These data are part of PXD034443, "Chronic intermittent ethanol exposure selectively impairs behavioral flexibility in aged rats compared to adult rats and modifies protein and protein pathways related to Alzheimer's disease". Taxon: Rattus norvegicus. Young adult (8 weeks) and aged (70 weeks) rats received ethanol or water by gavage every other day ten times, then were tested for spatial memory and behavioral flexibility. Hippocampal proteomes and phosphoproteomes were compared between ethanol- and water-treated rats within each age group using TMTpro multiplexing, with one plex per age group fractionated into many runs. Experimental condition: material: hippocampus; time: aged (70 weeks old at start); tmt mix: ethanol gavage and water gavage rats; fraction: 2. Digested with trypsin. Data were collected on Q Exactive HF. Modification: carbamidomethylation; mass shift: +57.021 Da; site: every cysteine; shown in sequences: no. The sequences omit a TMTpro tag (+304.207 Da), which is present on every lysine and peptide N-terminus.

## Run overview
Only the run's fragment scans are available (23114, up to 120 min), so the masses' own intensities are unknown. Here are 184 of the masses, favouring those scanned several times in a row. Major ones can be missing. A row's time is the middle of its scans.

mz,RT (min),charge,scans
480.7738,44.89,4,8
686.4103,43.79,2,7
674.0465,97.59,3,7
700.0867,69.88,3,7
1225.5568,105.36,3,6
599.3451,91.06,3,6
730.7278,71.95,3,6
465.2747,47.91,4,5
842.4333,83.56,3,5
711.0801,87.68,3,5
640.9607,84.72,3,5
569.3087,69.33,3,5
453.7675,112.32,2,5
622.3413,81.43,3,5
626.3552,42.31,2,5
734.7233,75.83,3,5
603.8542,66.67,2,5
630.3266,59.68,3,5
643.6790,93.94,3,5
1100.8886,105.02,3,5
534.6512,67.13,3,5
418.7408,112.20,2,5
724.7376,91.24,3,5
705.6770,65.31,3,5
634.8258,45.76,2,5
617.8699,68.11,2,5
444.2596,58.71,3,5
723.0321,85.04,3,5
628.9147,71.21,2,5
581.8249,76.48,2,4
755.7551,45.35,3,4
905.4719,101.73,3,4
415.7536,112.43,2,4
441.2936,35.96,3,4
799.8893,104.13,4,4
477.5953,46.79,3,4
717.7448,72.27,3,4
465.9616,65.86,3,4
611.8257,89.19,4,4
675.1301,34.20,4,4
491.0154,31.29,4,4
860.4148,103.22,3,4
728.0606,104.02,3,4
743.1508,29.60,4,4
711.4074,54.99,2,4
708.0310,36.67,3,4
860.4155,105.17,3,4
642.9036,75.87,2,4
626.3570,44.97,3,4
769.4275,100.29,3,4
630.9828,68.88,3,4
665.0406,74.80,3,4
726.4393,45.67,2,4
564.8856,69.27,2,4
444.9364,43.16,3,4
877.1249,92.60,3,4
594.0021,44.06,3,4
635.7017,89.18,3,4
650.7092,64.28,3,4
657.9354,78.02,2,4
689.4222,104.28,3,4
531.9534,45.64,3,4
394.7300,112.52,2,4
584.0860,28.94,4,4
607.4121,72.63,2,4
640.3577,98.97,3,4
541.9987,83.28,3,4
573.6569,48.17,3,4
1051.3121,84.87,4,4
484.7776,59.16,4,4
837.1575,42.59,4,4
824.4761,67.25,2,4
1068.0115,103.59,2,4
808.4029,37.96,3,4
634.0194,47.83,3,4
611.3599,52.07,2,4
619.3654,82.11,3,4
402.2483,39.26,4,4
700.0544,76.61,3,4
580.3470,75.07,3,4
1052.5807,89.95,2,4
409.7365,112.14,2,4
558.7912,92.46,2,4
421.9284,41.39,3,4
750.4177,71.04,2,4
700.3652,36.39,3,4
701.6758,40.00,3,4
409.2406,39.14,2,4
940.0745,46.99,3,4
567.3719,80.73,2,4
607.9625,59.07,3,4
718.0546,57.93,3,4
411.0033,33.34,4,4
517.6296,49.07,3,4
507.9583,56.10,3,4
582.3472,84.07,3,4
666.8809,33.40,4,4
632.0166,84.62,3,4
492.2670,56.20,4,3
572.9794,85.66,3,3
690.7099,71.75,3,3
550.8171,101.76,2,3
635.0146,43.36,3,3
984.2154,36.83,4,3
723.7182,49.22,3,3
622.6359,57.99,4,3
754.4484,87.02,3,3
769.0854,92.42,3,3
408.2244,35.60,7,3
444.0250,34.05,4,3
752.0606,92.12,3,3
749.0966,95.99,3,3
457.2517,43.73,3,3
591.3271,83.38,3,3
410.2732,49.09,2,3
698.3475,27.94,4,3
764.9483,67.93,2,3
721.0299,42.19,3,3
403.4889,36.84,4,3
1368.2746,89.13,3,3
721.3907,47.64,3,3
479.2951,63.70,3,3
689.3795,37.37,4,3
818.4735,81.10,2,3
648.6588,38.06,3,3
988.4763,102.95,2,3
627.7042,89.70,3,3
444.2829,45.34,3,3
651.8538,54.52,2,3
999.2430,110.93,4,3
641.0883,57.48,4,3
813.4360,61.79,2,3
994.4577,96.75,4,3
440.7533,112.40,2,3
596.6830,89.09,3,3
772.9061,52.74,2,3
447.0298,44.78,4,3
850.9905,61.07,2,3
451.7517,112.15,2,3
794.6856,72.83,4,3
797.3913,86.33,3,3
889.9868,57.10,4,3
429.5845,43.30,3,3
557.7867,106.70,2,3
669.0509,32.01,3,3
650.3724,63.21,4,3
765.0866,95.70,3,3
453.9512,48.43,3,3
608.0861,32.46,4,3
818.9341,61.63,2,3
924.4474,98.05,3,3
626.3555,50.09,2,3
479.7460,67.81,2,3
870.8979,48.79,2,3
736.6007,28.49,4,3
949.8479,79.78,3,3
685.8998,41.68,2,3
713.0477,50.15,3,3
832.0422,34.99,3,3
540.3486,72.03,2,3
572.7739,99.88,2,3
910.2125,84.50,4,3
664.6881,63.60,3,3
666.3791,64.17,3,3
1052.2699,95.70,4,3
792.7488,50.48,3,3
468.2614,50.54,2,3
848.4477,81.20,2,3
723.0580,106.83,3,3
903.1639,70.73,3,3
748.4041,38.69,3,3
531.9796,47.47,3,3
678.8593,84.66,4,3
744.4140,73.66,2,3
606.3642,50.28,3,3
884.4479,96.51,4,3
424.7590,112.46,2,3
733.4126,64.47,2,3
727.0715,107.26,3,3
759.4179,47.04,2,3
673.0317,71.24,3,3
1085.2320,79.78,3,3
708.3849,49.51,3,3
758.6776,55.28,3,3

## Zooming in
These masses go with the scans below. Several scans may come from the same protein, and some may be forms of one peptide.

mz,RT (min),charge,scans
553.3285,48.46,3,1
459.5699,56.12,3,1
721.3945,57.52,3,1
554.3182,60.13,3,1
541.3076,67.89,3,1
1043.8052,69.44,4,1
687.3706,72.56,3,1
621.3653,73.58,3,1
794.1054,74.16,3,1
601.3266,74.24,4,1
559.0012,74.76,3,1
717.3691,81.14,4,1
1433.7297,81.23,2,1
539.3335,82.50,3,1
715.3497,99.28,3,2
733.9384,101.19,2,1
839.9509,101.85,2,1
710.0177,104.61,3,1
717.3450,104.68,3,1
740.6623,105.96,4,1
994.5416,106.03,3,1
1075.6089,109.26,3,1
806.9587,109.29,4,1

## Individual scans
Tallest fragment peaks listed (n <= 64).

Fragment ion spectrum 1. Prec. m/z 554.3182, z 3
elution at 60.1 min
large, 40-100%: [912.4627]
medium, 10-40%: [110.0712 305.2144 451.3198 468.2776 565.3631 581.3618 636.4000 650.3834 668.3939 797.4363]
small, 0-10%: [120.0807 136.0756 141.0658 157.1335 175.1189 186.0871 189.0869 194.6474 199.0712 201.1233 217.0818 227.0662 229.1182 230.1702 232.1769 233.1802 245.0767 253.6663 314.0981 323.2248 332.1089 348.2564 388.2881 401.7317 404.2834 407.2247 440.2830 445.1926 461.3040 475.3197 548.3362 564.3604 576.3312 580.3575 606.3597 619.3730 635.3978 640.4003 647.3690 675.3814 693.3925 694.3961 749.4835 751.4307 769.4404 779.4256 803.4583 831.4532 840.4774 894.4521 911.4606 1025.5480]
Likeliest peptide: YLSEDIANK [99%]
Protein: 2-hydroxyacylsphingosine 1-beta-galactosyltransferase (Ugt8, Q09426)
Labelled peaks: 136.0756 -> imm Y; 186.0871 -> internal-AN; 189.0869 -> internal-SE-CO; 199.0712 -> internal-SE-H2O; 201.1233 -> internal-LS; 217.0818 -> internal-SE; 227.0662 -> internal-ED-H2O; 229.1182 -> internal-DI; 245.0767 -> internal-ED; 305.2144 -> intact tag; 314.0981 -> internal-SED-H2O; 332.1089 -> internal-SED; 440.2830 -> a1; 445.1926 -> internal-LSED; 451.3198 -> y1; 468.2776 -> b1; 548.3362 -> y2-NH3; 565.3631 -> y2; 581.3618 -> b2; 619.3730 -> y3-NH3; 636.4000 -> y3; 640.4003 -> a3; 650.3834 -> b3-H2O; 668.3939 -> b3; 749.4835 -> y4; 769.4404 -> a4; 779.4256 -> b4-H2O; 797.4363 -> b4; 894.4521 -> b5-H2O; 912.4627 -> b5; 1025.5480 -> b6

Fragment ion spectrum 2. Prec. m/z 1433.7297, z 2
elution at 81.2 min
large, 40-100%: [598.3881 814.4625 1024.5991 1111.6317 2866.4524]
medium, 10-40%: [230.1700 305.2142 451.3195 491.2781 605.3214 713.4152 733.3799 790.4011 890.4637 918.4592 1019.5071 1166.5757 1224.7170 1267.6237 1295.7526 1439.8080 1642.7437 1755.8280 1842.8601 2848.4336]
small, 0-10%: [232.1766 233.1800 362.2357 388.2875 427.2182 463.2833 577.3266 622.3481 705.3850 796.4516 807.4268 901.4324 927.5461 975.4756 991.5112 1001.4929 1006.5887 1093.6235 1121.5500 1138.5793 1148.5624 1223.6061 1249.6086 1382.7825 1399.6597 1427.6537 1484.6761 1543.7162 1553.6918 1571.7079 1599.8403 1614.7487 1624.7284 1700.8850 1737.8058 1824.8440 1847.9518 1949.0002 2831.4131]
Likeliest peptide: GENQGQTFTCGSALSPITDFK [99%]
Protein: A-type potassium channel modulatory protein DPP6 (Dpp6, P46101)
Labelled peaks: 305.2142 -> intact tag; 362.2357 -> b1; 427.2182 -> internal-PITD; 451.3195 -> y1; 463.2833 -> a2; 491.2781 -> b2; 577.3266 -> a3; 598.3881 -> y2; 605.3214 -> b3; 705.3850 -> a4; 713.4152 -> y3; 733.3799 -> b4; 790.4011 -> b5; 796.4516 -> y4-H2O; 814.4625 -> y4; 890.4637 -> a6; 901.4324 -> b6-NH3; 918.4592 -> b6; 927.5461 -> y5; 991.5112 -> a7; 1001.4929 -> b7-H2O; 1006.5887 -> y6-H2O; 1019.5071 -> b7; 1024.5991 -> y6; 1093.6235 -> y7-H2O; 1111.6317 -> y7; 1138.5793 -> a8; 1148.5624 -> b8-H2O; 1166.5757 -> b8; 1224.7170 -> y8; 1249.6086 -> b9-H2O; 1267.6237 -> b9; 1295.7526 -> y9; 1382.7825 -> y10; 1399.6597 -> a10; 1427.6537 -> b10; 1439.8080 -> y11; 1484.6761 -> b11; 1543.7162 -> a12; 1553.6918 -> b12-H2O; 1571.7079 -> b12; 1599.8403 -> y12; 1614.7487 -> a13; 1624.7284 -> b13-H2O; 1642.7437 -> b13; 1700.8850 -> y13; 1737.8058 -> b14-H2O; 1755.8280 -> b14; 1824.8440 -> b15-H2O; 1842.8601 -> b15; 1847.9518 -> y14; 1949.0002 -> y15; 2866.4524 -> p

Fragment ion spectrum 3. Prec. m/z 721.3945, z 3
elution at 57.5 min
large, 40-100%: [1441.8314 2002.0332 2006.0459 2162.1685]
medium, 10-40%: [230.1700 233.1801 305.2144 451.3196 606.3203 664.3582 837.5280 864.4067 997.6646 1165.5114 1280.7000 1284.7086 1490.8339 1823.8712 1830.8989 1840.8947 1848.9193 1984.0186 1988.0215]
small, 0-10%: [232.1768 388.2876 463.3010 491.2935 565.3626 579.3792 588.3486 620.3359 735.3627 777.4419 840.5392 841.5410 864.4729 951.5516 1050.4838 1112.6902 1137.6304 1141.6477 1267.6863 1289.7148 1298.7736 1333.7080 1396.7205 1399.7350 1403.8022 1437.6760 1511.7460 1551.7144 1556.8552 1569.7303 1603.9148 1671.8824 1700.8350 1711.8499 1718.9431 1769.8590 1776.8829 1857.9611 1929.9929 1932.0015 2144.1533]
Likeliest peptide: WDEEWDKNK [99%]
Protein: Clathrin interactor 1 (Clint1, A0A0G2JW94)
Labelled peaks: 305.2144 -> intact tag; 451.3196 -> y1; 463.3010 -> a1; 491.2935 -> b1; 565.3626 -> y2; 606.3203 -> b2; 735.3627 -> b3; 864.4067 -> b4; 997.6646 -> y3; 1050.4838 -> b5; 1112.6902 -> y4; 1165.5114 -> b6; 1298.7736 -> y5; 1556.8552 -> y7; 1671.8824 -> y8; 1711.8499 -> b8; 2162.1685 -> p

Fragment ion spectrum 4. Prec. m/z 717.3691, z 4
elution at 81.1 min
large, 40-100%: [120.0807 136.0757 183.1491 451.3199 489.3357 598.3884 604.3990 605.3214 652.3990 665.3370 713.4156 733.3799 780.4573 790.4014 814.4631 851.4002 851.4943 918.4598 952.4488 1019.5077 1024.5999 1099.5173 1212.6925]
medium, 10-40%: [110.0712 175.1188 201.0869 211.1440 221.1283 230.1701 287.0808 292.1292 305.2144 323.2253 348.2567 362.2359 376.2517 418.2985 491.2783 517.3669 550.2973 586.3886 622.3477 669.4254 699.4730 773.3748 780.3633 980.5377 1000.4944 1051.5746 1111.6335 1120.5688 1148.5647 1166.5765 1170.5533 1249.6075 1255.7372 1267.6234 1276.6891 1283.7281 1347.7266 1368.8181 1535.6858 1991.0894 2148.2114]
Same neutral mass as scan 2, at another charge and at about the same time. Recurring here: scan 2's b8, b9, y1, y2, y3, y4, y6 and y7.
Likeliest peptide: GENQGQTFTCGSALSPITDFK [99%]
Protein: A-type potassium channel modulatory protein DPP6 (Dpp6, P46101)
Labelled peaks: 120.0807 -> imm F; 305.2144 -> intact tag; 362.2359 -> b1; 451.3199 -> y1; 491.2783 -> b2; 598.3884 -> y2; 605.3214 -> b3; 713.4156 -> y3; 733.3799 -> b4; 773.3748 -> b5-NH3; 790.4014 -> b5; 814.4631 -> y4; 918.4598 -> b6; 1019.5077 -> b7; 1024.5999 -> y6; 1111.6335 -> y7; 1148.5647 -> b8-H2O; 1166.5765 -> b8; 1249.6075 -> b9-H2O; 1267.6234 -> b9

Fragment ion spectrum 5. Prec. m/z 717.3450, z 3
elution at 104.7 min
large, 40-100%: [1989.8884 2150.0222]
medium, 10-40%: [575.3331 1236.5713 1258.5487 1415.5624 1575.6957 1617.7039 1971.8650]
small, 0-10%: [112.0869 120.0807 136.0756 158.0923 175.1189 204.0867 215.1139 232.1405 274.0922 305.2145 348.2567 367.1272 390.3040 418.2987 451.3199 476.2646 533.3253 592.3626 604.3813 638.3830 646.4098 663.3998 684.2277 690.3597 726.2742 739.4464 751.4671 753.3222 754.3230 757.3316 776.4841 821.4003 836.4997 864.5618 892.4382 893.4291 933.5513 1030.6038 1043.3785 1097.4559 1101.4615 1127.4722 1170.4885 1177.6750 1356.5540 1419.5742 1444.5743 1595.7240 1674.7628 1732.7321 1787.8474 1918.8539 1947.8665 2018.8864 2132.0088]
Likeliest peptide: LDLMDAGTDAMDVLMGR with a sodium ion in place of a proton (+21.982 Da) (unlocalised) [90%]
Protein: Dynamin-1-like protein (Dnm1l, O35303)
Labelled peaks: 112.0869 -> imm R-NH3; 158.0923 -> y1-NH3; 175.1189 -> y1; 215.1139 -> y2-NH3; 232.1405 -> y2; 305.2145 -> intact tag; 390.3040 -> a1; 418.2987 -> b1; 476.2646 -> y4; 533.3253 -> b2; 575.3331 -> y5; 646.4098 -> b3; 690.3597 -> y6; 821.4003 -> y7; 892.4382 -> y8; 1236.5713 -> y12; 1356.5540 -> y13-NH3; 1575.6957 -> b12; 1617.7039 -> y15; 1674.7628 -> b13; 1732.7321 -> y16; 1787.8474 -> b14; 2150.0222 -> p

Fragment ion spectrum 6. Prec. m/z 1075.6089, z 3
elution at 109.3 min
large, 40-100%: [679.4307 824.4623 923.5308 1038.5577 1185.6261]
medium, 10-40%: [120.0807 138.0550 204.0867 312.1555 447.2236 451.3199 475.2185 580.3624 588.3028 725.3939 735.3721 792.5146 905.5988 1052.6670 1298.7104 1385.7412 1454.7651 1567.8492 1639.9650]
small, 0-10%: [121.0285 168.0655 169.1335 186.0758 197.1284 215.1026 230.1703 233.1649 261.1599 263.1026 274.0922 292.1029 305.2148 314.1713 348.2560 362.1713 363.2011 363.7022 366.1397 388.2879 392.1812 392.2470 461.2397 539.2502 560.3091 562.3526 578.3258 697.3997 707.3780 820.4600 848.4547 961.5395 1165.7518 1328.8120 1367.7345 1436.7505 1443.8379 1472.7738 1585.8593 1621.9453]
Likeliest peptide: SWFVVDFISSIPVDYIFLIVEK [99%]
Protein: Potassium/sodium hyperpolarization-activated cyclic nucleotide-gated channel 1 (Hcn1, Q9JKB0)
Labelled peaks: 120.0807 -> imm F; 169.1335 -> internal-PV-CO; 197.1284 -> internal-PV; 215.1026 -> internal-VD; 233.1649 -> internal-FI-CO; 261.1599 -> internal-FI; 263.1026 -> internal-DF; 305.2148 -> intact tag; 312.1555 -> internal-PVD; 314.1713 -> internal-VVD; 362.1713 -> internal-VDF; 392.1812 -> internal-DYI; 392.2470 -> b1; 451.3199 -> y1; 461.2397 -> internal-FVVD; 475.2185 -> internal-PVDY; 539.2502 -> internal-DYIF; 560.3091 -> b2-H2O; 562.3526 -> y2-H2O; 578.3258 -> b2; 580.3624 -> y2; 588.3028 -> internal-PVDYI; 679.4307 -> y3; 697.3997 -> a3; 707.3780 -> b3-H2O; 725.3939 -> b3; 735.3721 -> internal-PVDYIF; 792.5146 -> y4; 824.4623 -> b4; 905.5988 -> y5; 923.5308 -> b5; 1038.5577 -> b6; 1052.6670 -> y6; 1165.7518 -> y7; 1185.6261 -> b7; 1298.7104 -> b8; 1328.8120 -> y8; 1367.7345 -> b9-H2O; 1385.7412 -> b9; 1443.8379 -> y9; 1454.7651 -> b10-H2O; 1472.7738 -> b10; 1567.8492 -> b11-H2O; 1585.8593 -> b11; 1621.9453 -> y11-H2O; 1639.9650 -> y11

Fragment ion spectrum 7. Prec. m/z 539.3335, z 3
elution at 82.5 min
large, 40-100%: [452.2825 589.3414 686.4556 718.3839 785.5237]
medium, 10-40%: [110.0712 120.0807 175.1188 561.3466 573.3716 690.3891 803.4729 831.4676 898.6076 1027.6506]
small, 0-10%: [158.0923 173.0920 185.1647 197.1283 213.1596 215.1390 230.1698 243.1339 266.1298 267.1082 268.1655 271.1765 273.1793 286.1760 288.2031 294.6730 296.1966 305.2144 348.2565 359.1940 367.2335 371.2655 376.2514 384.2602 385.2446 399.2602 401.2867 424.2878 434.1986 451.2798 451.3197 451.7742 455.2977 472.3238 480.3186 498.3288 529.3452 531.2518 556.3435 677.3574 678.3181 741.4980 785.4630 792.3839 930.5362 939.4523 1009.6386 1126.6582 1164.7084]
Likeliest peptide: FHEIVITALLR [99%]
Protein: Ran-binding protein 6 (Ranbp6, D4A634)
Labelled peaks: 110.0712 -> imm H; 120.0807 -> imm F; 158.0923 -> y1-NH3; 173.0920 -> internal-TA; 175.1188 -> y1; 185.1647 -> internal-IV-CO; 197.1283 -> internal-IT-H2O; 213.1596 -> internal-IV; 215.1390 -> internal-IT; 243.1339 -> internal-EI; 267.1082 -> internal-HE; 268.1655 -> internal-ITA-H2O; 271.1765 -> y2-NH3; 286.1760 -> internal-ITA; 288.2031 -> y2; 305.2144 -> intact tag; 384.2602 -> y3-NH3; 385.2446 -> internal-VITA; 399.2602 -> internal-ITAL; 401.2867 -> y3; 424.2878 -> a1; 452.2825 -> b1; 455.2977 -> y4-NH3; 472.3238 -> y4; 556.3435 -> y5-NH3; 561.3466 -> a2; 573.3716 -> y5; 589.3414 -> b2; 686.4556 -> y6; 690.3891 -> a3; 718.3839 -> b3; 785.5237 -> y7; 803.4729 -> a4; 831.4676 -> b4; 898.6076 -> y8; 930.5362 -> b5; 1009.6386 -> y9-H2O; 1027.6506 -> y9; 1126.6582 -> b7-H2O; 1164.7084 -> y10

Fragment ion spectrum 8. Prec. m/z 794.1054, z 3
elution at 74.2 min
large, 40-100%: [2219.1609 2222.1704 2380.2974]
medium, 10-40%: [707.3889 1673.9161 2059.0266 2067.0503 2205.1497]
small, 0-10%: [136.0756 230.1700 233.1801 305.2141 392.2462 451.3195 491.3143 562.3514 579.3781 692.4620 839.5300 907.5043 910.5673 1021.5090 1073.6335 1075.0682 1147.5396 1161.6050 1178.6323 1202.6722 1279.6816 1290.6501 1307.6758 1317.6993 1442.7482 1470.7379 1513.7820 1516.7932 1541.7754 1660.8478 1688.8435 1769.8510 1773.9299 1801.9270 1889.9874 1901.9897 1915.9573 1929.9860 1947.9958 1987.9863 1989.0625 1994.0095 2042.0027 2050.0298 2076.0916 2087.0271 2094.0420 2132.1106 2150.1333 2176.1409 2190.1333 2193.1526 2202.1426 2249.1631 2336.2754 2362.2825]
Likeliest peptide: SVTDSIRDEYAFLQK [99%]
Protein: Dynamin-1-like protein (Dnm1l, O35303)
Labelled peaks: 136.0756 -> imm Y; 305.2141 -> intact tag; 392.2462 -> b1; 451.3195 -> y1; 491.3143 -> b2; 562.3514 -> y2-NH3; 579.3781 -> y2; 692.4620 -> y3; 707.3889 -> b4; 839.5300 -> y4; 907.5043 -> b6; 910.5673 -> y5; 1073.6335 -> y6; 1161.6050 -> b8-NH3; 1178.6323 -> b8; 1202.6722 -> y7; 1279.6816 -> a9; 1290.6501 -> b9-NH3; 1307.6758 -> b9; 1317.6993 -> y8; 1442.7482 -> a10; 1470.7379 -> b10; 1513.7820 -> a11; 1541.7754 -> b11; 1660.8478 -> a12; 1673.9161 -> y11; 1688.8435 -> b12; 1773.9299 -> a13; 1801.9270 -> b13; 1889.9874 -> y13; 1901.9897 -> a14; 1929.9860 -> b14; 1989.0625 -> y14; 2380.2974 -> p

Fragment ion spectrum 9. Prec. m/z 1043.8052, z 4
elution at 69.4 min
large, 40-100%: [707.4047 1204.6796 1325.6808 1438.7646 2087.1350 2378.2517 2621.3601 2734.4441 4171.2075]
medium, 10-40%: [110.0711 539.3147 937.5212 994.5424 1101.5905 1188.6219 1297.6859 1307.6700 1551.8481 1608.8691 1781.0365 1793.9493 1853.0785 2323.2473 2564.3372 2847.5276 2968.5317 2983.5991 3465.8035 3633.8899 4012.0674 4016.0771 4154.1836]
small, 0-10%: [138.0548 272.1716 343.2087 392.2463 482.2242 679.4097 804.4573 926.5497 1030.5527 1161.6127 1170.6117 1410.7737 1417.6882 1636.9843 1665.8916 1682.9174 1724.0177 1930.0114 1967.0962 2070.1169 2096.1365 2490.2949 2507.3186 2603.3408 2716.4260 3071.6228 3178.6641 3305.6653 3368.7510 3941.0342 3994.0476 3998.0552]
Likeliest peptide: SFPAPPEASHLLGGQGPEEDAGSKPLGPQAQAVAPR [99%]
Protein: A-type potassium channel modulatory protein DPP6 (Dpp6, P46101)
Labelled peaks: 110.0711 -> imm H; 272.1716 -> y2; 343.2087 -> y3; 392.2463 -> b1; 482.2242 -> internal-PPEAS; 539.3147 -> b2; 679.4097 -> a4; 707.4047 -> b4; 804.4573 -> b5; 937.5212 -> y9; 994.5424 -> y10; 1030.5527 -> b7; 1101.5905 -> b8; 1161.6127 -> y20(2+); 1170.6117 -> b9-H2O; 1188.6219 -> b9; 1204.6796 -> y12; 1297.6859 -> a10; 1307.6700 -> b10-H2O; 1325.6808 -> b10; 1410.7737 -> a11; 1438.7646 -> b11; 1551.8481 -> b12; 1608.8691 -> b13; 1636.9843 -> y13; 1665.8916 -> b14; 1724.0177 -> y14; 1781.0365 -> y15; 1793.9493 -> b15; 1930.0114 -> b17-H2O; 1967.0962 -> y17; 2096.1365 -> y18; 2490.2949 -> y22-NH3; 2507.3186 -> y22; 2564.3372 -> y23; 2603.3408 -> y24-H2O; 2621.3601 -> y24; 2716.4260 -> y25-H2O; 2734.4441 -> y25; 2847.5276 -> y26; 2968.5317 -> b24; 3071.6228 -> y28; 3178.6641 -> b26; 3368.7510 -> y31; 3465.8035 -> y32; 3633.8899 -> y34

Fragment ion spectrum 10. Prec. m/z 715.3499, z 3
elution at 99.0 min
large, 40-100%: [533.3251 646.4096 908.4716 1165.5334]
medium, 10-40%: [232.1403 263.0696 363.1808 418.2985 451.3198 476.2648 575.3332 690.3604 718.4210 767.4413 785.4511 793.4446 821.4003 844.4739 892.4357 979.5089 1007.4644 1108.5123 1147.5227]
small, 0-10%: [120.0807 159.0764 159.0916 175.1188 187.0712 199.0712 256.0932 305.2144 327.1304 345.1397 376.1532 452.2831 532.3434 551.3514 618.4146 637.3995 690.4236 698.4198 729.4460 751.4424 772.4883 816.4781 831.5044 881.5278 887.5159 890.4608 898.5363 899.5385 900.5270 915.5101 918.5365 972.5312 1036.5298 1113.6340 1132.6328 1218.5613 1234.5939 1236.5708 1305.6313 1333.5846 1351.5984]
Compared with scan 5, the neutral mass is about 5.99 Da lighter. Shared peaks include scan 5's y1, y2, y4, y5, y6, y7, y8 and y12.
Likeliest peptide: LDLM(+15.99)DAGTDAMDVLMGR [99%]
Protein: Dynamin-1-like protein (Dnm1l, O35303)
Labelled peaks: 159.0764 -> internal-GT; 175.1188 -> y1; 187.0712 -> internal-DA; 232.1403 -> y2; 263.0696 -> internal-M(+15.99)D; 305.2144 -> intact tag; 345.1397 -> internal-DAGT; 363.1808 -> y3; 376.1532 -> internal-DLM(+15.99); 418.2985 -> b1; 476.2648 -> y4; 533.3251 -> b2; 575.3332 -> y5; 618.4146 -> a3; 646.4096 -> b3; 690.3604 -> y6; 729.4460 -> b4-CH4SO; 793.4446 -> b4; 821.4003 -> y7; 844.4739 -> b5-CH4SO; 890.4608 -> b5-H2O; 892.4357 -> y8; 908.4716 -> b5; 915.5101 -> b6-CH4SO; 972.5312 -> b7-CH4SO; 979.5089 -> b6; 1007.4644 -> y9; 1036.5298 -> b7; 1108.5123 -> y10; 1147.5227 -> y11-H2O; 1165.5334 -> y11; 1218.5613 -> y12-H2O; 1234.5939 -> b9-H2O; 1236.5708 -> y12; 1305.6313 -> b10-H2O; 1333.5846 -> y13-H2O; 1351.5984 -> y13

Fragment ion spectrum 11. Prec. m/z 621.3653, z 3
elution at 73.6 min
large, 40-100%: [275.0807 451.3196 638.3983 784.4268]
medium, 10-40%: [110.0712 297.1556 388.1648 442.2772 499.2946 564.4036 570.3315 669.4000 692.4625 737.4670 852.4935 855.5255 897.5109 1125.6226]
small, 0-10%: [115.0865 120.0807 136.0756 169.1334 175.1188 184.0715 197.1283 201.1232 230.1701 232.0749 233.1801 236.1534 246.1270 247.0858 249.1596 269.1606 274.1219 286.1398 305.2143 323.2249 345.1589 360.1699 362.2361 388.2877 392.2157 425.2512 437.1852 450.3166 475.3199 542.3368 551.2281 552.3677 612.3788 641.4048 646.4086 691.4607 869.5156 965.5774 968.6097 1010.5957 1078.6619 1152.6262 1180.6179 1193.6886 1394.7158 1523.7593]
Likeliest peptide: GHAVN(+0.98)LLDVPVPVAR [99%]
Protein: Dynamin-1-like protein (Dnm1l, O35303)
Labelled peaks: 110.0712 -> imm H; 169.1334 -> internal-VP-CO; 175.1188 -> y1; 197.1283 -> internal-VP; 286.1398 -> internal-AVN(+0.98); 305.2143 -> intact tag; 362.2361 -> b1; 425.2512 -> y4-NH3; 442.2772 -> y4; 499.2946 -> b2; 542.3368 -> a3; 570.3315 -> b3; 638.3983 -> y6; 641.4048 -> a4; 669.4000 -> b4; 737.4670 -> y7; 784.4268 -> b5; 852.4935 -> y8; 869.5156 -> a6; 897.5109 -> b6; 965.5774 -> y9; 1010.5957 -> b7; 1078.6619 -> y10; 1125.6226 -> b8; 1193.6886 -> y11

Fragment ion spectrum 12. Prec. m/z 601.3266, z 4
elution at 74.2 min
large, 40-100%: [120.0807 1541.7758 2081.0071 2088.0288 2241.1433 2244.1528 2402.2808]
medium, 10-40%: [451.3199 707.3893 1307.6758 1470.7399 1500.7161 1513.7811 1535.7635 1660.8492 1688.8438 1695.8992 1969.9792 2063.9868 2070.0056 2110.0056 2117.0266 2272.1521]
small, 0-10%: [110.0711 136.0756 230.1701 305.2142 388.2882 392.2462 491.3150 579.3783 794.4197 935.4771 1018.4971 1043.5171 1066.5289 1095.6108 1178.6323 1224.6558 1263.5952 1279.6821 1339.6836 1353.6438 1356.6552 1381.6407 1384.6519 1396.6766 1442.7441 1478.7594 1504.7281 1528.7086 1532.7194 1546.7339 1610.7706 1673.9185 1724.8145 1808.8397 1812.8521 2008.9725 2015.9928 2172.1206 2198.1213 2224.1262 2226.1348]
Likeliest peptide: none found

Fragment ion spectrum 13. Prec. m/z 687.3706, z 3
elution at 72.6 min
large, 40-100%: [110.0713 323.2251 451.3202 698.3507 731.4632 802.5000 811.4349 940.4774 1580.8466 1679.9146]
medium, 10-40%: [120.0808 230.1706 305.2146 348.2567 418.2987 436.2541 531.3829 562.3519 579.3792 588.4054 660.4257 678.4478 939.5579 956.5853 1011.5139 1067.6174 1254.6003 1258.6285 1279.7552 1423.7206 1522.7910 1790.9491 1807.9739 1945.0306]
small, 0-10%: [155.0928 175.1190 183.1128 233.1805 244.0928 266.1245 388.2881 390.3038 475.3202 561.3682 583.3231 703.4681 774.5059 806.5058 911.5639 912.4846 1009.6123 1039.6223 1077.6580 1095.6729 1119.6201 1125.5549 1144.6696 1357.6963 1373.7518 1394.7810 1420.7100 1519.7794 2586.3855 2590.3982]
Likeliest peptide: MFDLEANEQVQK [99%]
Protein: A-type potassium channel modulatory protein DPP6 (Dpp6, P46101)
Labelled peaks: 120.0808 -> imm F; 305.2146 -> intact tag; 436.2541 -> b1; 451.3202 -> y1; 561.3682 -> y2-H2O; 562.3519 -> y2-NH3; 579.3792 -> y2; 583.3231 -> b2; 678.4478 -> y3; 698.3507 -> b3; 806.5058 -> y4; 811.4349 -> b4; 912.4846 -> a5; 940.4774 -> b5; 1011.5139 -> b6; 1125.5549 -> b7; 1254.6003 -> b8

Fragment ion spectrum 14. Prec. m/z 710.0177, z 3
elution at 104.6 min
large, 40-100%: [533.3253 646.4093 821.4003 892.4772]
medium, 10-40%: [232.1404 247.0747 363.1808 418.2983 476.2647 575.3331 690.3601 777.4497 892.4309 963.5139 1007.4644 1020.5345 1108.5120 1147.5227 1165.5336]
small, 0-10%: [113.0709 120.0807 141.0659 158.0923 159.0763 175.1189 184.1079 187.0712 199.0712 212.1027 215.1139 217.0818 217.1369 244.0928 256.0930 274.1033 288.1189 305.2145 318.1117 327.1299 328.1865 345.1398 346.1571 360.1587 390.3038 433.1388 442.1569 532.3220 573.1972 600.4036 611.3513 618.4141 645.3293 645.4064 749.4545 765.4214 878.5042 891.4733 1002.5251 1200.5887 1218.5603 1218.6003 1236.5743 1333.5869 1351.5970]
Compared with scan 10, the neutral mass is about 16.00 Da lighter. Shared peaks include scan 10's y6, y7, y8, y9, y10, y11, y12 and y13. Shifted by that mass: scan 10's b4 to 777.4497, b5 to 892.4772, b6 to 963.5139, b7 to 1020.5345.
Likeliest peptide: LDLMDAGTDAMDVLMGR [99%]
Protein: Dynamin-1-like protein (Dnm1l, O35303)
Labelled peaks: 141.0659 -> internal-GT-H2O; 158.0923 -> y1-NH3; 159.0763 -> internal-GT; 175.1189 -> y1; 187.0712 -> internal-DA; 199.0712 -> internal-TD-H2O; 215.1139 -> y2-NH3; 217.0818 -> internal-TD; 232.1404 -> y2; 244.0928 -> internal-DAG; 247.0747 -> internal-MD; 256.0930 -> internal-GTD-H2O; 274.1033 -> internal-GTD; 288.1189 -> internal-TDA; 305.2145 -> intact tag; 318.1117 -> internal-MDA; 328.1865 -> internal-DVL; 345.1398 -> internal-DAGT; 346.1571 -> y3-NH3; 360.1587 -> internal-DLM; 363.1808 -> y3; 390.3038 -> a1; 418.2983 -> b1; 433.1388 -> internal-DAMD; 476.2647 -> y4; 533.3253 -> b2; 575.3331 -> y5; 618.4141 -> a3; 646.4093 -> b3; 690.3601 -> y6; 749.4545 -> a4; 777.4497 -> b4; 821.4003 -> y7; 892.4309 -> y8; 892.4772 -> b5; 963.5139 -> b6; 1002.5251 -> b7-H2O; 1007.4644 -> y9; 1020.5345 -> b7; 1108.5120 -> y10; 1147.5227 -> y11-H2O; 1165.5336 -> y11; 1218.5603 -> y12-H2O; 1218.6003 -> b9-H2O; 1236.5743 -> y12; 1333.5869 -> y13-H2O; 1351.5970 -> y13

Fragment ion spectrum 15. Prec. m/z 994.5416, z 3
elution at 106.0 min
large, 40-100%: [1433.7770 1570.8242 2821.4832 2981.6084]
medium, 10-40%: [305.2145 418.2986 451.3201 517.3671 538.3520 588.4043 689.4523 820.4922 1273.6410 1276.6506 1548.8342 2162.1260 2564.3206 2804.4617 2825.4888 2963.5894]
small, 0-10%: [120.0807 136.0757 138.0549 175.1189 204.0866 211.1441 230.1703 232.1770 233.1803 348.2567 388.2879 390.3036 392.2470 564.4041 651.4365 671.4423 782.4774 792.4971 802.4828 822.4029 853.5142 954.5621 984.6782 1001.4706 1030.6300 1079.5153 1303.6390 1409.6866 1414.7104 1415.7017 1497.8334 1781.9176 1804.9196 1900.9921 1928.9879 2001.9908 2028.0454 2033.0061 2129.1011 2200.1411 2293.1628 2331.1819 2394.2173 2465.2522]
Likeliest peptide: LVATMPLFANADPNFVTAMLSK + a sodium ion in place of a proton (+21.982 Da) (site open) [90%]
Protein: Potassium/sodium hyperpolarization-activated cyclic nucleotide-gated channel 1 (Hcn1, Q9JKB0)
Labelled peaks: 120.0807 -> imm F; 211.1441 -> internal-PL; 305.2145 -> intact tag; 390.3036 -> a1; 418.2986 -> b1; 451.3201 -> y1; 517.3671 -> b2; 538.3520 -> y2; 588.4043 -> b3; 651.4365 -> y3; 671.4423 -> b4-H2O; 689.4523 -> b4; 782.4774 -> y4; 792.4971 -> a5; 802.4828 -> b5-H2O; 820.4922 -> b5; 853.5142 -> y5; 954.5621 -> y6; 1030.6300 -> b7; 1570.8242 -> b12; 1781.9176 -> b14; 1804.9196 -> y14; 1900.9921 -> a15; 1928.9879 -> b15; 2028.0454 -> b16; 2129.1011 -> b17; 2162.1260 -> y17; 2200.1411 -> b18; 2293.1628 -> y18; 2331.1819 -> b19; 2394.2173 -> y19; 2465.2522 -> y20; 2564.3206 -> y21; 2981.6084 -> p

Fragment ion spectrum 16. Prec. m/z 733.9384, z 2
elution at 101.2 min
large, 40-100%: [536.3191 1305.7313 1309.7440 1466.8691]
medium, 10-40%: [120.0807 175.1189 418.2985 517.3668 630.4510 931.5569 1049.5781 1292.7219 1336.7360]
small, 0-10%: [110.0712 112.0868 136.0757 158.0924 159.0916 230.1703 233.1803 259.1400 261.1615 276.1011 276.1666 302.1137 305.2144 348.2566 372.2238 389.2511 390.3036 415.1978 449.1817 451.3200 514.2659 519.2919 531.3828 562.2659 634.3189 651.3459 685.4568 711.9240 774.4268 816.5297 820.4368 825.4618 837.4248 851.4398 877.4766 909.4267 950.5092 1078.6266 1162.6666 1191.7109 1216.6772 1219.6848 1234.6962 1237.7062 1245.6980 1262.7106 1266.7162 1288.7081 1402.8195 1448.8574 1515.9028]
Likeliest peptide: IVIWDFLTR [99%]
Protein: Retinoblastoma-binding protein 5 (Rbbp5, A6IC52)
Labelled peaks: 112.0868 -> imm R-NH3; 120.0807 -> imm F; 158.0924 -> y1-NH3; 159.0916 -> imm W; 175.1189 -> y1; 259.1400 -> y2-NH3; 276.1666 -> y2; 305.2144 -> intact tag; 372.2238 -> y3-NH3; 389.2511 -> y3; 390.3036 -> a1; 415.1978 -> internal-IWD; 418.2985 -> b1; 449.1817 -> internal-WDF; 514.2659 -> internal-VIWD; 517.3668 -> b2; 519.2919 -> y4-NH3; 536.3191 -> y4; 562.2659 -> internal-IWDF; 630.4510 -> b3; 634.3189 -> y5-NH3; 651.3459 -> y5; 816.5297 -> b4; 837.4248 -> y6; 931.5569 -> b5; 950.5092 -> y7; 1049.5781 -> y8; 1078.6266 -> b6; 1191.7109 -> b7; 1466.8691 -> p

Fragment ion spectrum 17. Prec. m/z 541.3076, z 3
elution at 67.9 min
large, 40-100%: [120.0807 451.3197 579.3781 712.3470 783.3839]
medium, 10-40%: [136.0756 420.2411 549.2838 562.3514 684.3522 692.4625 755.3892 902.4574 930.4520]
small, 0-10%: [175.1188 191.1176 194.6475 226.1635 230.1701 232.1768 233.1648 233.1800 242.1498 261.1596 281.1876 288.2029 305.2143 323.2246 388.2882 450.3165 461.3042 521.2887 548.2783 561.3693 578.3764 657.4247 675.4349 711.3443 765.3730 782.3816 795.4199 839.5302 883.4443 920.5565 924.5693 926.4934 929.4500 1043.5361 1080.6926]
Compared with scan 8, this peptide measures about 758.39 Da lighter. Shared peaks include scan 8's y1, y2, y3 and y4. Shifted by that mass: scan 8's b8 to 420.2411 (b1 here), b9 to 549.2838 (b2 here), b10 to 712.3470 (b3 here), b11 to 783.3839 (b4 here), b12 to 930.4520 (b5 here).
Likeliest peptide: DEYAFLQK [99%]
Protein: Dynamin-1-like protein (Dnm1l, O35303)
Labelled peaks: 120.0807 -> imm F; 136.0756 -> imm Y; 226.1635 -> y1(2+); 233.1648 -> internal-FL-CO; 242.1498 -> internal-LQ; 261.1596 -> internal-FL; 305.2143 -> intact tag; 420.2411 -> b1; 451.3197 -> y1; 521.2887 -> a2; 549.2838 -> b2; 561.3693 -> y2-H2O; 562.3514 -> y2-NH3; 579.3781 -> y2; 675.4349 -> y3-NH3; 684.3522 -> a3; 692.4625 -> y3; 712.3470 -> b3; 755.3892 -> a4; 765.3730 -> b4-H2O; 783.3839 -> b4; 839.5302 -> y4; 902.4574 -> a5; 930.4520 -> b5; 1043.5361 -> b6

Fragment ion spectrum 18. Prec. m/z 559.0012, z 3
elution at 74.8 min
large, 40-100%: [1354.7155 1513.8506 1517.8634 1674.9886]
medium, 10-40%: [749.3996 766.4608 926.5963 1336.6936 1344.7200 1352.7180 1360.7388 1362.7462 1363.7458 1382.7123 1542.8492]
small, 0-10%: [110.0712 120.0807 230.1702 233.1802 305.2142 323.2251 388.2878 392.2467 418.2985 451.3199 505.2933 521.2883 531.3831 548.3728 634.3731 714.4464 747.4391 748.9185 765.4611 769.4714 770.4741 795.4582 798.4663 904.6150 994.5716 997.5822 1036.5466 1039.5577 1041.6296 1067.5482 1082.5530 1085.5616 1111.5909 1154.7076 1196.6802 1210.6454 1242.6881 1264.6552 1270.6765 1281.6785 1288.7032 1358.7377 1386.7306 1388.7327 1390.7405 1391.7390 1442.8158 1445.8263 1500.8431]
Likeliest peptide: unassigned

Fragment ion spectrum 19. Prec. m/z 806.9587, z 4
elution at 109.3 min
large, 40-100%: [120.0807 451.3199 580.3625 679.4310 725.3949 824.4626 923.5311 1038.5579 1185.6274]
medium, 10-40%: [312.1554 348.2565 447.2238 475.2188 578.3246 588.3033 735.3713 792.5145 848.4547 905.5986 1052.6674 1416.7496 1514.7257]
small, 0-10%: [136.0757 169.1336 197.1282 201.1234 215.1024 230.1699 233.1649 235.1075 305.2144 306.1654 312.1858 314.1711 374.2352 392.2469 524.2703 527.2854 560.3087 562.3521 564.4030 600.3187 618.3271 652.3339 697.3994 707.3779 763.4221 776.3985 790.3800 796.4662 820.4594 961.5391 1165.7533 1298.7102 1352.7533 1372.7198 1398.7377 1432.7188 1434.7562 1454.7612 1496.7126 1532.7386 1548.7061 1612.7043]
The same neutral mass as scan 6, at another charge and at about the same time. The peaks in common include scan 6's b8, y1, y2, y3, y4, y5, y6 and y7.
Likeliest peptide: SWFVVDFISSIPVDYIFLIVEK [99%]
Protein: Potassium/sodium hyperpolarization-activated cyclic nucleotide-gated channel 1 (Hcn1, Q9JKB0)
Labelled peaks: 120.0807 -> imm F; 136.0757 -> imm Y; 169.1336 -> internal-PV-CO; 197.1282 -> internal-PV; 201.1234 -> internal-IS; 215.1024 -> internal-VD; 305.2144 -> intact tag; 312.1554 -> internal-PVD; 314.1711 -> internal-VVD; 392.2469 -> b1; 451.3199 -> y1; 475.2188 -> internal-PVDY; 562.3521 -> y2-H2O; 578.3246 -> b2; 580.3625 -> y2; 588.3033 -> internal-PVDYI; 679.4310 -> y3; 697.3994 -> a3; 707.3779 -> b3-H2O; 725.3949 -> b3; 735.3713 -> internal-PVDYIF; 792.5145 -> y4; 796.4662 -> a4; 824.4626 -> b4; 905.5986 -> y5; 923.5311 -> b5; 1038.5579 -> b6; 1052.6674 -> y6; 1165.7533 -> y7; 1185.6274 -> b7; 1298.7102 -> b8; 1454.7612 -> b10-H2O

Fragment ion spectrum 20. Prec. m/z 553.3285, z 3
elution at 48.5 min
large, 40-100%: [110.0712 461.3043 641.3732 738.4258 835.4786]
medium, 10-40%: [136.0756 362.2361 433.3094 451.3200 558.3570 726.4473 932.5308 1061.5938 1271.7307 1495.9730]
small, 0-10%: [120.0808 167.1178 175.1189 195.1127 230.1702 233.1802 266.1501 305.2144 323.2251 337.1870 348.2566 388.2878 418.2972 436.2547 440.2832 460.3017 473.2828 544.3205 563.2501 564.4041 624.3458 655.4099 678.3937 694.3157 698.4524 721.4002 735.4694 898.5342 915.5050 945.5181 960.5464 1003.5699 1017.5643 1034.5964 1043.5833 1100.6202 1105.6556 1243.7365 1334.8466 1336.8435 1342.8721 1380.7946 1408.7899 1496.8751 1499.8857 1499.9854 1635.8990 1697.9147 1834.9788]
Likeliest peptide: GVPPAPPPPAAVQR [99%]
Protein: Potassium/sodium hyperpolarization-activated cyclic nucleotide-gated channel 1 (Hcn1, Q9JKB0)
Labelled peaks: 167.1178 -> internal-PP-CO; 175.1189 -> y1; 195.1127 -> internal-PP; 266.1501 -> internal-PPA; 305.2144 -> intact tag; 337.1870 -> internal-PPAA; 362.2361 -> b1; 433.3094 -> a2; 436.2547 -> internal-PPAAV; 461.3043 -> b2; 473.2828 -> y4; 544.3205 -> y5; 558.3570 -> b3; 624.3458 -> y6-NH3; 641.3732 -> y6; 655.4099 -> b4; 698.4524 -> a5; 721.4002 -> y7-NH3; 726.4473 -> b5; 738.4258 -> y7; 835.4786 -> y8; 915.5050 -> y9-NH3; 932.5308 -> y9; 1003.5699 -> y10; 1100.6202 -> y11

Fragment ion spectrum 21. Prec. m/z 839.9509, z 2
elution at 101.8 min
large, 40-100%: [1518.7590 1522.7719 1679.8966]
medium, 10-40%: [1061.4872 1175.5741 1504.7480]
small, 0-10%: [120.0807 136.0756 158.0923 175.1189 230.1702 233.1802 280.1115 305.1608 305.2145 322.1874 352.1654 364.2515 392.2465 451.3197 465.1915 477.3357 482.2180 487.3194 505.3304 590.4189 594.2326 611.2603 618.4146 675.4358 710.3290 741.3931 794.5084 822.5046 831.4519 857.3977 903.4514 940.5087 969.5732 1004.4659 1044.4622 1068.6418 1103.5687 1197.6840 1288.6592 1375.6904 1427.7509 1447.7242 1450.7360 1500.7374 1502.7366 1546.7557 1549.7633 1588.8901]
Likeliest peptide: SIIGFFVECFR [99%]
Protein: A-type potassium channel modulatory protein DPP6 (Dpp6, P46101)
Labelled peaks: 120.0807 -> imm F; 158.0923 -> y1-NH3; 175.1189 -> y1; 305.1608 -> y2-NH3; 305.2145 -> intact tag; 322.1874 -> y2; 352.1654 -> internal-GFF; 364.2515 -> a1; 392.2465 -> b1; 465.1915 -> y3-NH3; 477.3357 -> a2; 482.2180 -> y3; 487.3194 -> b2-H2O; 505.3304 -> b2; 590.4189 -> a3; 594.2326 -> y4-NH3; 611.2603 -> y4; 618.4146 -> b3; 675.4358 -> b4; 710.3290 -> y5; 794.5084 -> a5; 822.5046 -> b5; 857.3977 -> y6; 969.5732 -> b6; 1004.4659 -> y7; 1044.4622 -> y8-NH3; 1061.4872 -> y8; 1068.6418 -> b7; 1197.6840 -> b8

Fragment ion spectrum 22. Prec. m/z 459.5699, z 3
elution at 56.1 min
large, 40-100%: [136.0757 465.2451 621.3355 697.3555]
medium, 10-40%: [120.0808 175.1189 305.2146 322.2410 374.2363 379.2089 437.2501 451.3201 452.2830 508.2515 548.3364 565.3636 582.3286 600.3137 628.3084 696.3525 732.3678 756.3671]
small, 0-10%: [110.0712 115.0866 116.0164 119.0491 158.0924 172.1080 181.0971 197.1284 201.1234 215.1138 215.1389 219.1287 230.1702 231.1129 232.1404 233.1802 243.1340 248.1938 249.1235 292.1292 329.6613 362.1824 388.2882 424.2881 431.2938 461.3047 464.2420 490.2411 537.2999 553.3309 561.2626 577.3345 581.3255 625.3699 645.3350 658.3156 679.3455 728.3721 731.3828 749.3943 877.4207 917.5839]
Likeliest peptide: CYQLEFGR [99%]
Protein: Annexin (Anxa7, F7F6D1)
Labelled peaks: 120.0808 -> imm F; 136.0757 -> imm Y; 158.0924 -> y1-NH3; 175.1189 -> y1; 215.1138 -> y2-NH3; 215.1389 -> internal-LE-CO; 232.1404 -> y2; 243.1340 -> internal-LE; 292.1292 -> internal-YQ; 305.2146 -> intact tag; 362.1824 -> y3-NH3; 379.2089 -> y3; 437.2501 -> a1; 465.2451 -> b1; 490.2411 -> y4-H2O; 508.2515 -> y4; 600.3137 -> a2; 621.3355 -> y5; 628.3084 -> b2; 728.3721 -> a3; 731.3828 -> y6-H2O; 732.3678 -> y6-NH3; 749.3943 -> y6; 756.3671 -> b3

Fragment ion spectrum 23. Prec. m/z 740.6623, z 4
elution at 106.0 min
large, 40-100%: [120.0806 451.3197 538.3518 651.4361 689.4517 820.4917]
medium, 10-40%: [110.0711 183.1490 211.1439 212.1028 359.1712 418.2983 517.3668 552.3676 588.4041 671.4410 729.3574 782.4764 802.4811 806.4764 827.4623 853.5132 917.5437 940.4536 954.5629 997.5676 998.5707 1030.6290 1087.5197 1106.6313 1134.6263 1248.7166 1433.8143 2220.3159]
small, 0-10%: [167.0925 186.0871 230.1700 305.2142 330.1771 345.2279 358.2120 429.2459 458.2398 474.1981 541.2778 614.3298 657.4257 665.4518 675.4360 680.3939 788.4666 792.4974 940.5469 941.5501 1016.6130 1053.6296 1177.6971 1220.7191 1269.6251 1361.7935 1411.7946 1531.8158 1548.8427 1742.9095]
Relative to scan 15, this peptide measures about 21.98 Da lighter. Recurring here: that scan's b5, b7, y1, y2, y3, y4, y5 and y6. Shifted by that mass: scan 15's b12 to 1548.8427.
Likeliest peptide: LVATMPLFANADPNFVTAMLSK [99%]
Protein: Potassium/sodium hyperpolarization-activated cyclic nucleotide-gated channel 1 (Hcn1, Q9JKB0)
Labelled peaks: 120.0806 -> imm F; 183.1490 -> internal-PL-CO; 186.0871 -> internal-AN; 211.1439 -> internal-PL; 212.1028 -> internal-PN; 305.2142 -> intact tag; 358.2120 -> internal-PLF; 359.1712 -> internal-PNF; 418.2983 -> b1; 451.3197 -> y1; 458.2398 -> internal-PNFV; 474.1981 -> internal-DPNF; 517.3668 -> b2; 538.3518 -> y2; 588.4041 -> b3; 614.3298 -> internal-PLFANA; 651.4361 -> y3; 671.4410 -> b4-H2O; 689.4517 -> b4; 782.4764 -> y4; 792.4974 -> a5; 802.4811 -> b5-H2O; 820.4917 -> b5; 853.5132 -> y5; 917.5437 -> b6; 954.5629 -> y6; 1030.6290 -> b7; 1053.6296 -> y7; 1177.6971 -> b8; 1411.7946 -> y10; 1433.8143 -> b11; 1531.8158 -> b12-NH3; 1548.8427 -> b12; 1742.9095 -> b14-NH3

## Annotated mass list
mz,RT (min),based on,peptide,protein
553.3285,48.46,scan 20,GVPPAPPPPAAVQR,Hcn1
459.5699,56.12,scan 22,CYQLEFGR,Anxa7
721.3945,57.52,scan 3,WDEEWDKNK,Clint1
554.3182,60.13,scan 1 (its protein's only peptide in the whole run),YLSEDIANK,Ugt8 (rests on one peptide)
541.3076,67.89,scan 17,DEYAFLQK,Dnm1l
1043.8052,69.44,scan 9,SFPAPPEASHLLGGQGPEEDAGSKPLGPQAQAVAPR,Dpp6
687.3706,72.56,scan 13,MFDLEANEQVQK,Dpp6
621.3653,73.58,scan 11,GHAVN(+0.98)LLDVPVPVAR,Dnm1l
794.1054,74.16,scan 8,SVTDSIRDEYAFLQK,Dnm1l
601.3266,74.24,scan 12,unknown,-
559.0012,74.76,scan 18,unknown,-
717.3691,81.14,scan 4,GENQGQTFTCGSALSPITDFK,Dpp6
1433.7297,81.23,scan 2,GENQGQTFTCGSALSPITDFK,Dpp6
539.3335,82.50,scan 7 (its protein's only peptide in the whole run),FHEIVITALLR,Ranbp6 (rests on one peptide)
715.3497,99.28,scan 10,LDLM(+15.99)DAGTDAMDVLMGR,Dnm1l
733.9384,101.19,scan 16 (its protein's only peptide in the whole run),IVIWDFLTR,Rbbp5 (rests on one peptide)
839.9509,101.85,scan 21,SIIGFFVECFR,Dpp6
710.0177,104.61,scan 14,LDLMDAGTDAMDVLMGR,Dnm1l
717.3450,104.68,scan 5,"LDLMDAGTDAMDVLMGR plus a sodium ion in place of a proton (+21.982 Da), site not determined",Dnm1l
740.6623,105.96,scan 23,LVATMPLFANADPNFVTAMLSK,Hcn1
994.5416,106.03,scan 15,LVATMPLFANADPNFVTAMLSK + a sodium ion in place of a proton (+21.982 Da) (site open),Hcn1
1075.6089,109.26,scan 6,SWFVVDFISSIPVDYIFLIVEK,Hcn1
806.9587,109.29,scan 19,SWFVVDFISSIPVDYIFLIVEK,Hcn1

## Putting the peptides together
- Scans 2, 4, 9, 13 and 21: 4 peptides of A-type potassium channel modulatory protein DPP6 (Dpp6, P46101). These scans cover residues 17-52, 567-578, 720-740 and 832-842 of its 859 residues.
- Scans 5, 8, 10, 11, 14 and 17: 4 peptides of Dynamin-1-like protein (Dnm1l, O35303). These scans cover residues 230-246, 270-284 and 639-653 of its 755 residues.
- Scans 6, 15, 19, 20 and 23: 3 peptides of Potassium/sodium hyperpolarization-activated cyclic nucleotide-gated channel 1 (Hcn1, Q9JKB0). These scans cover residues 209-230, 458-479 and 868-881 of its 902 residues.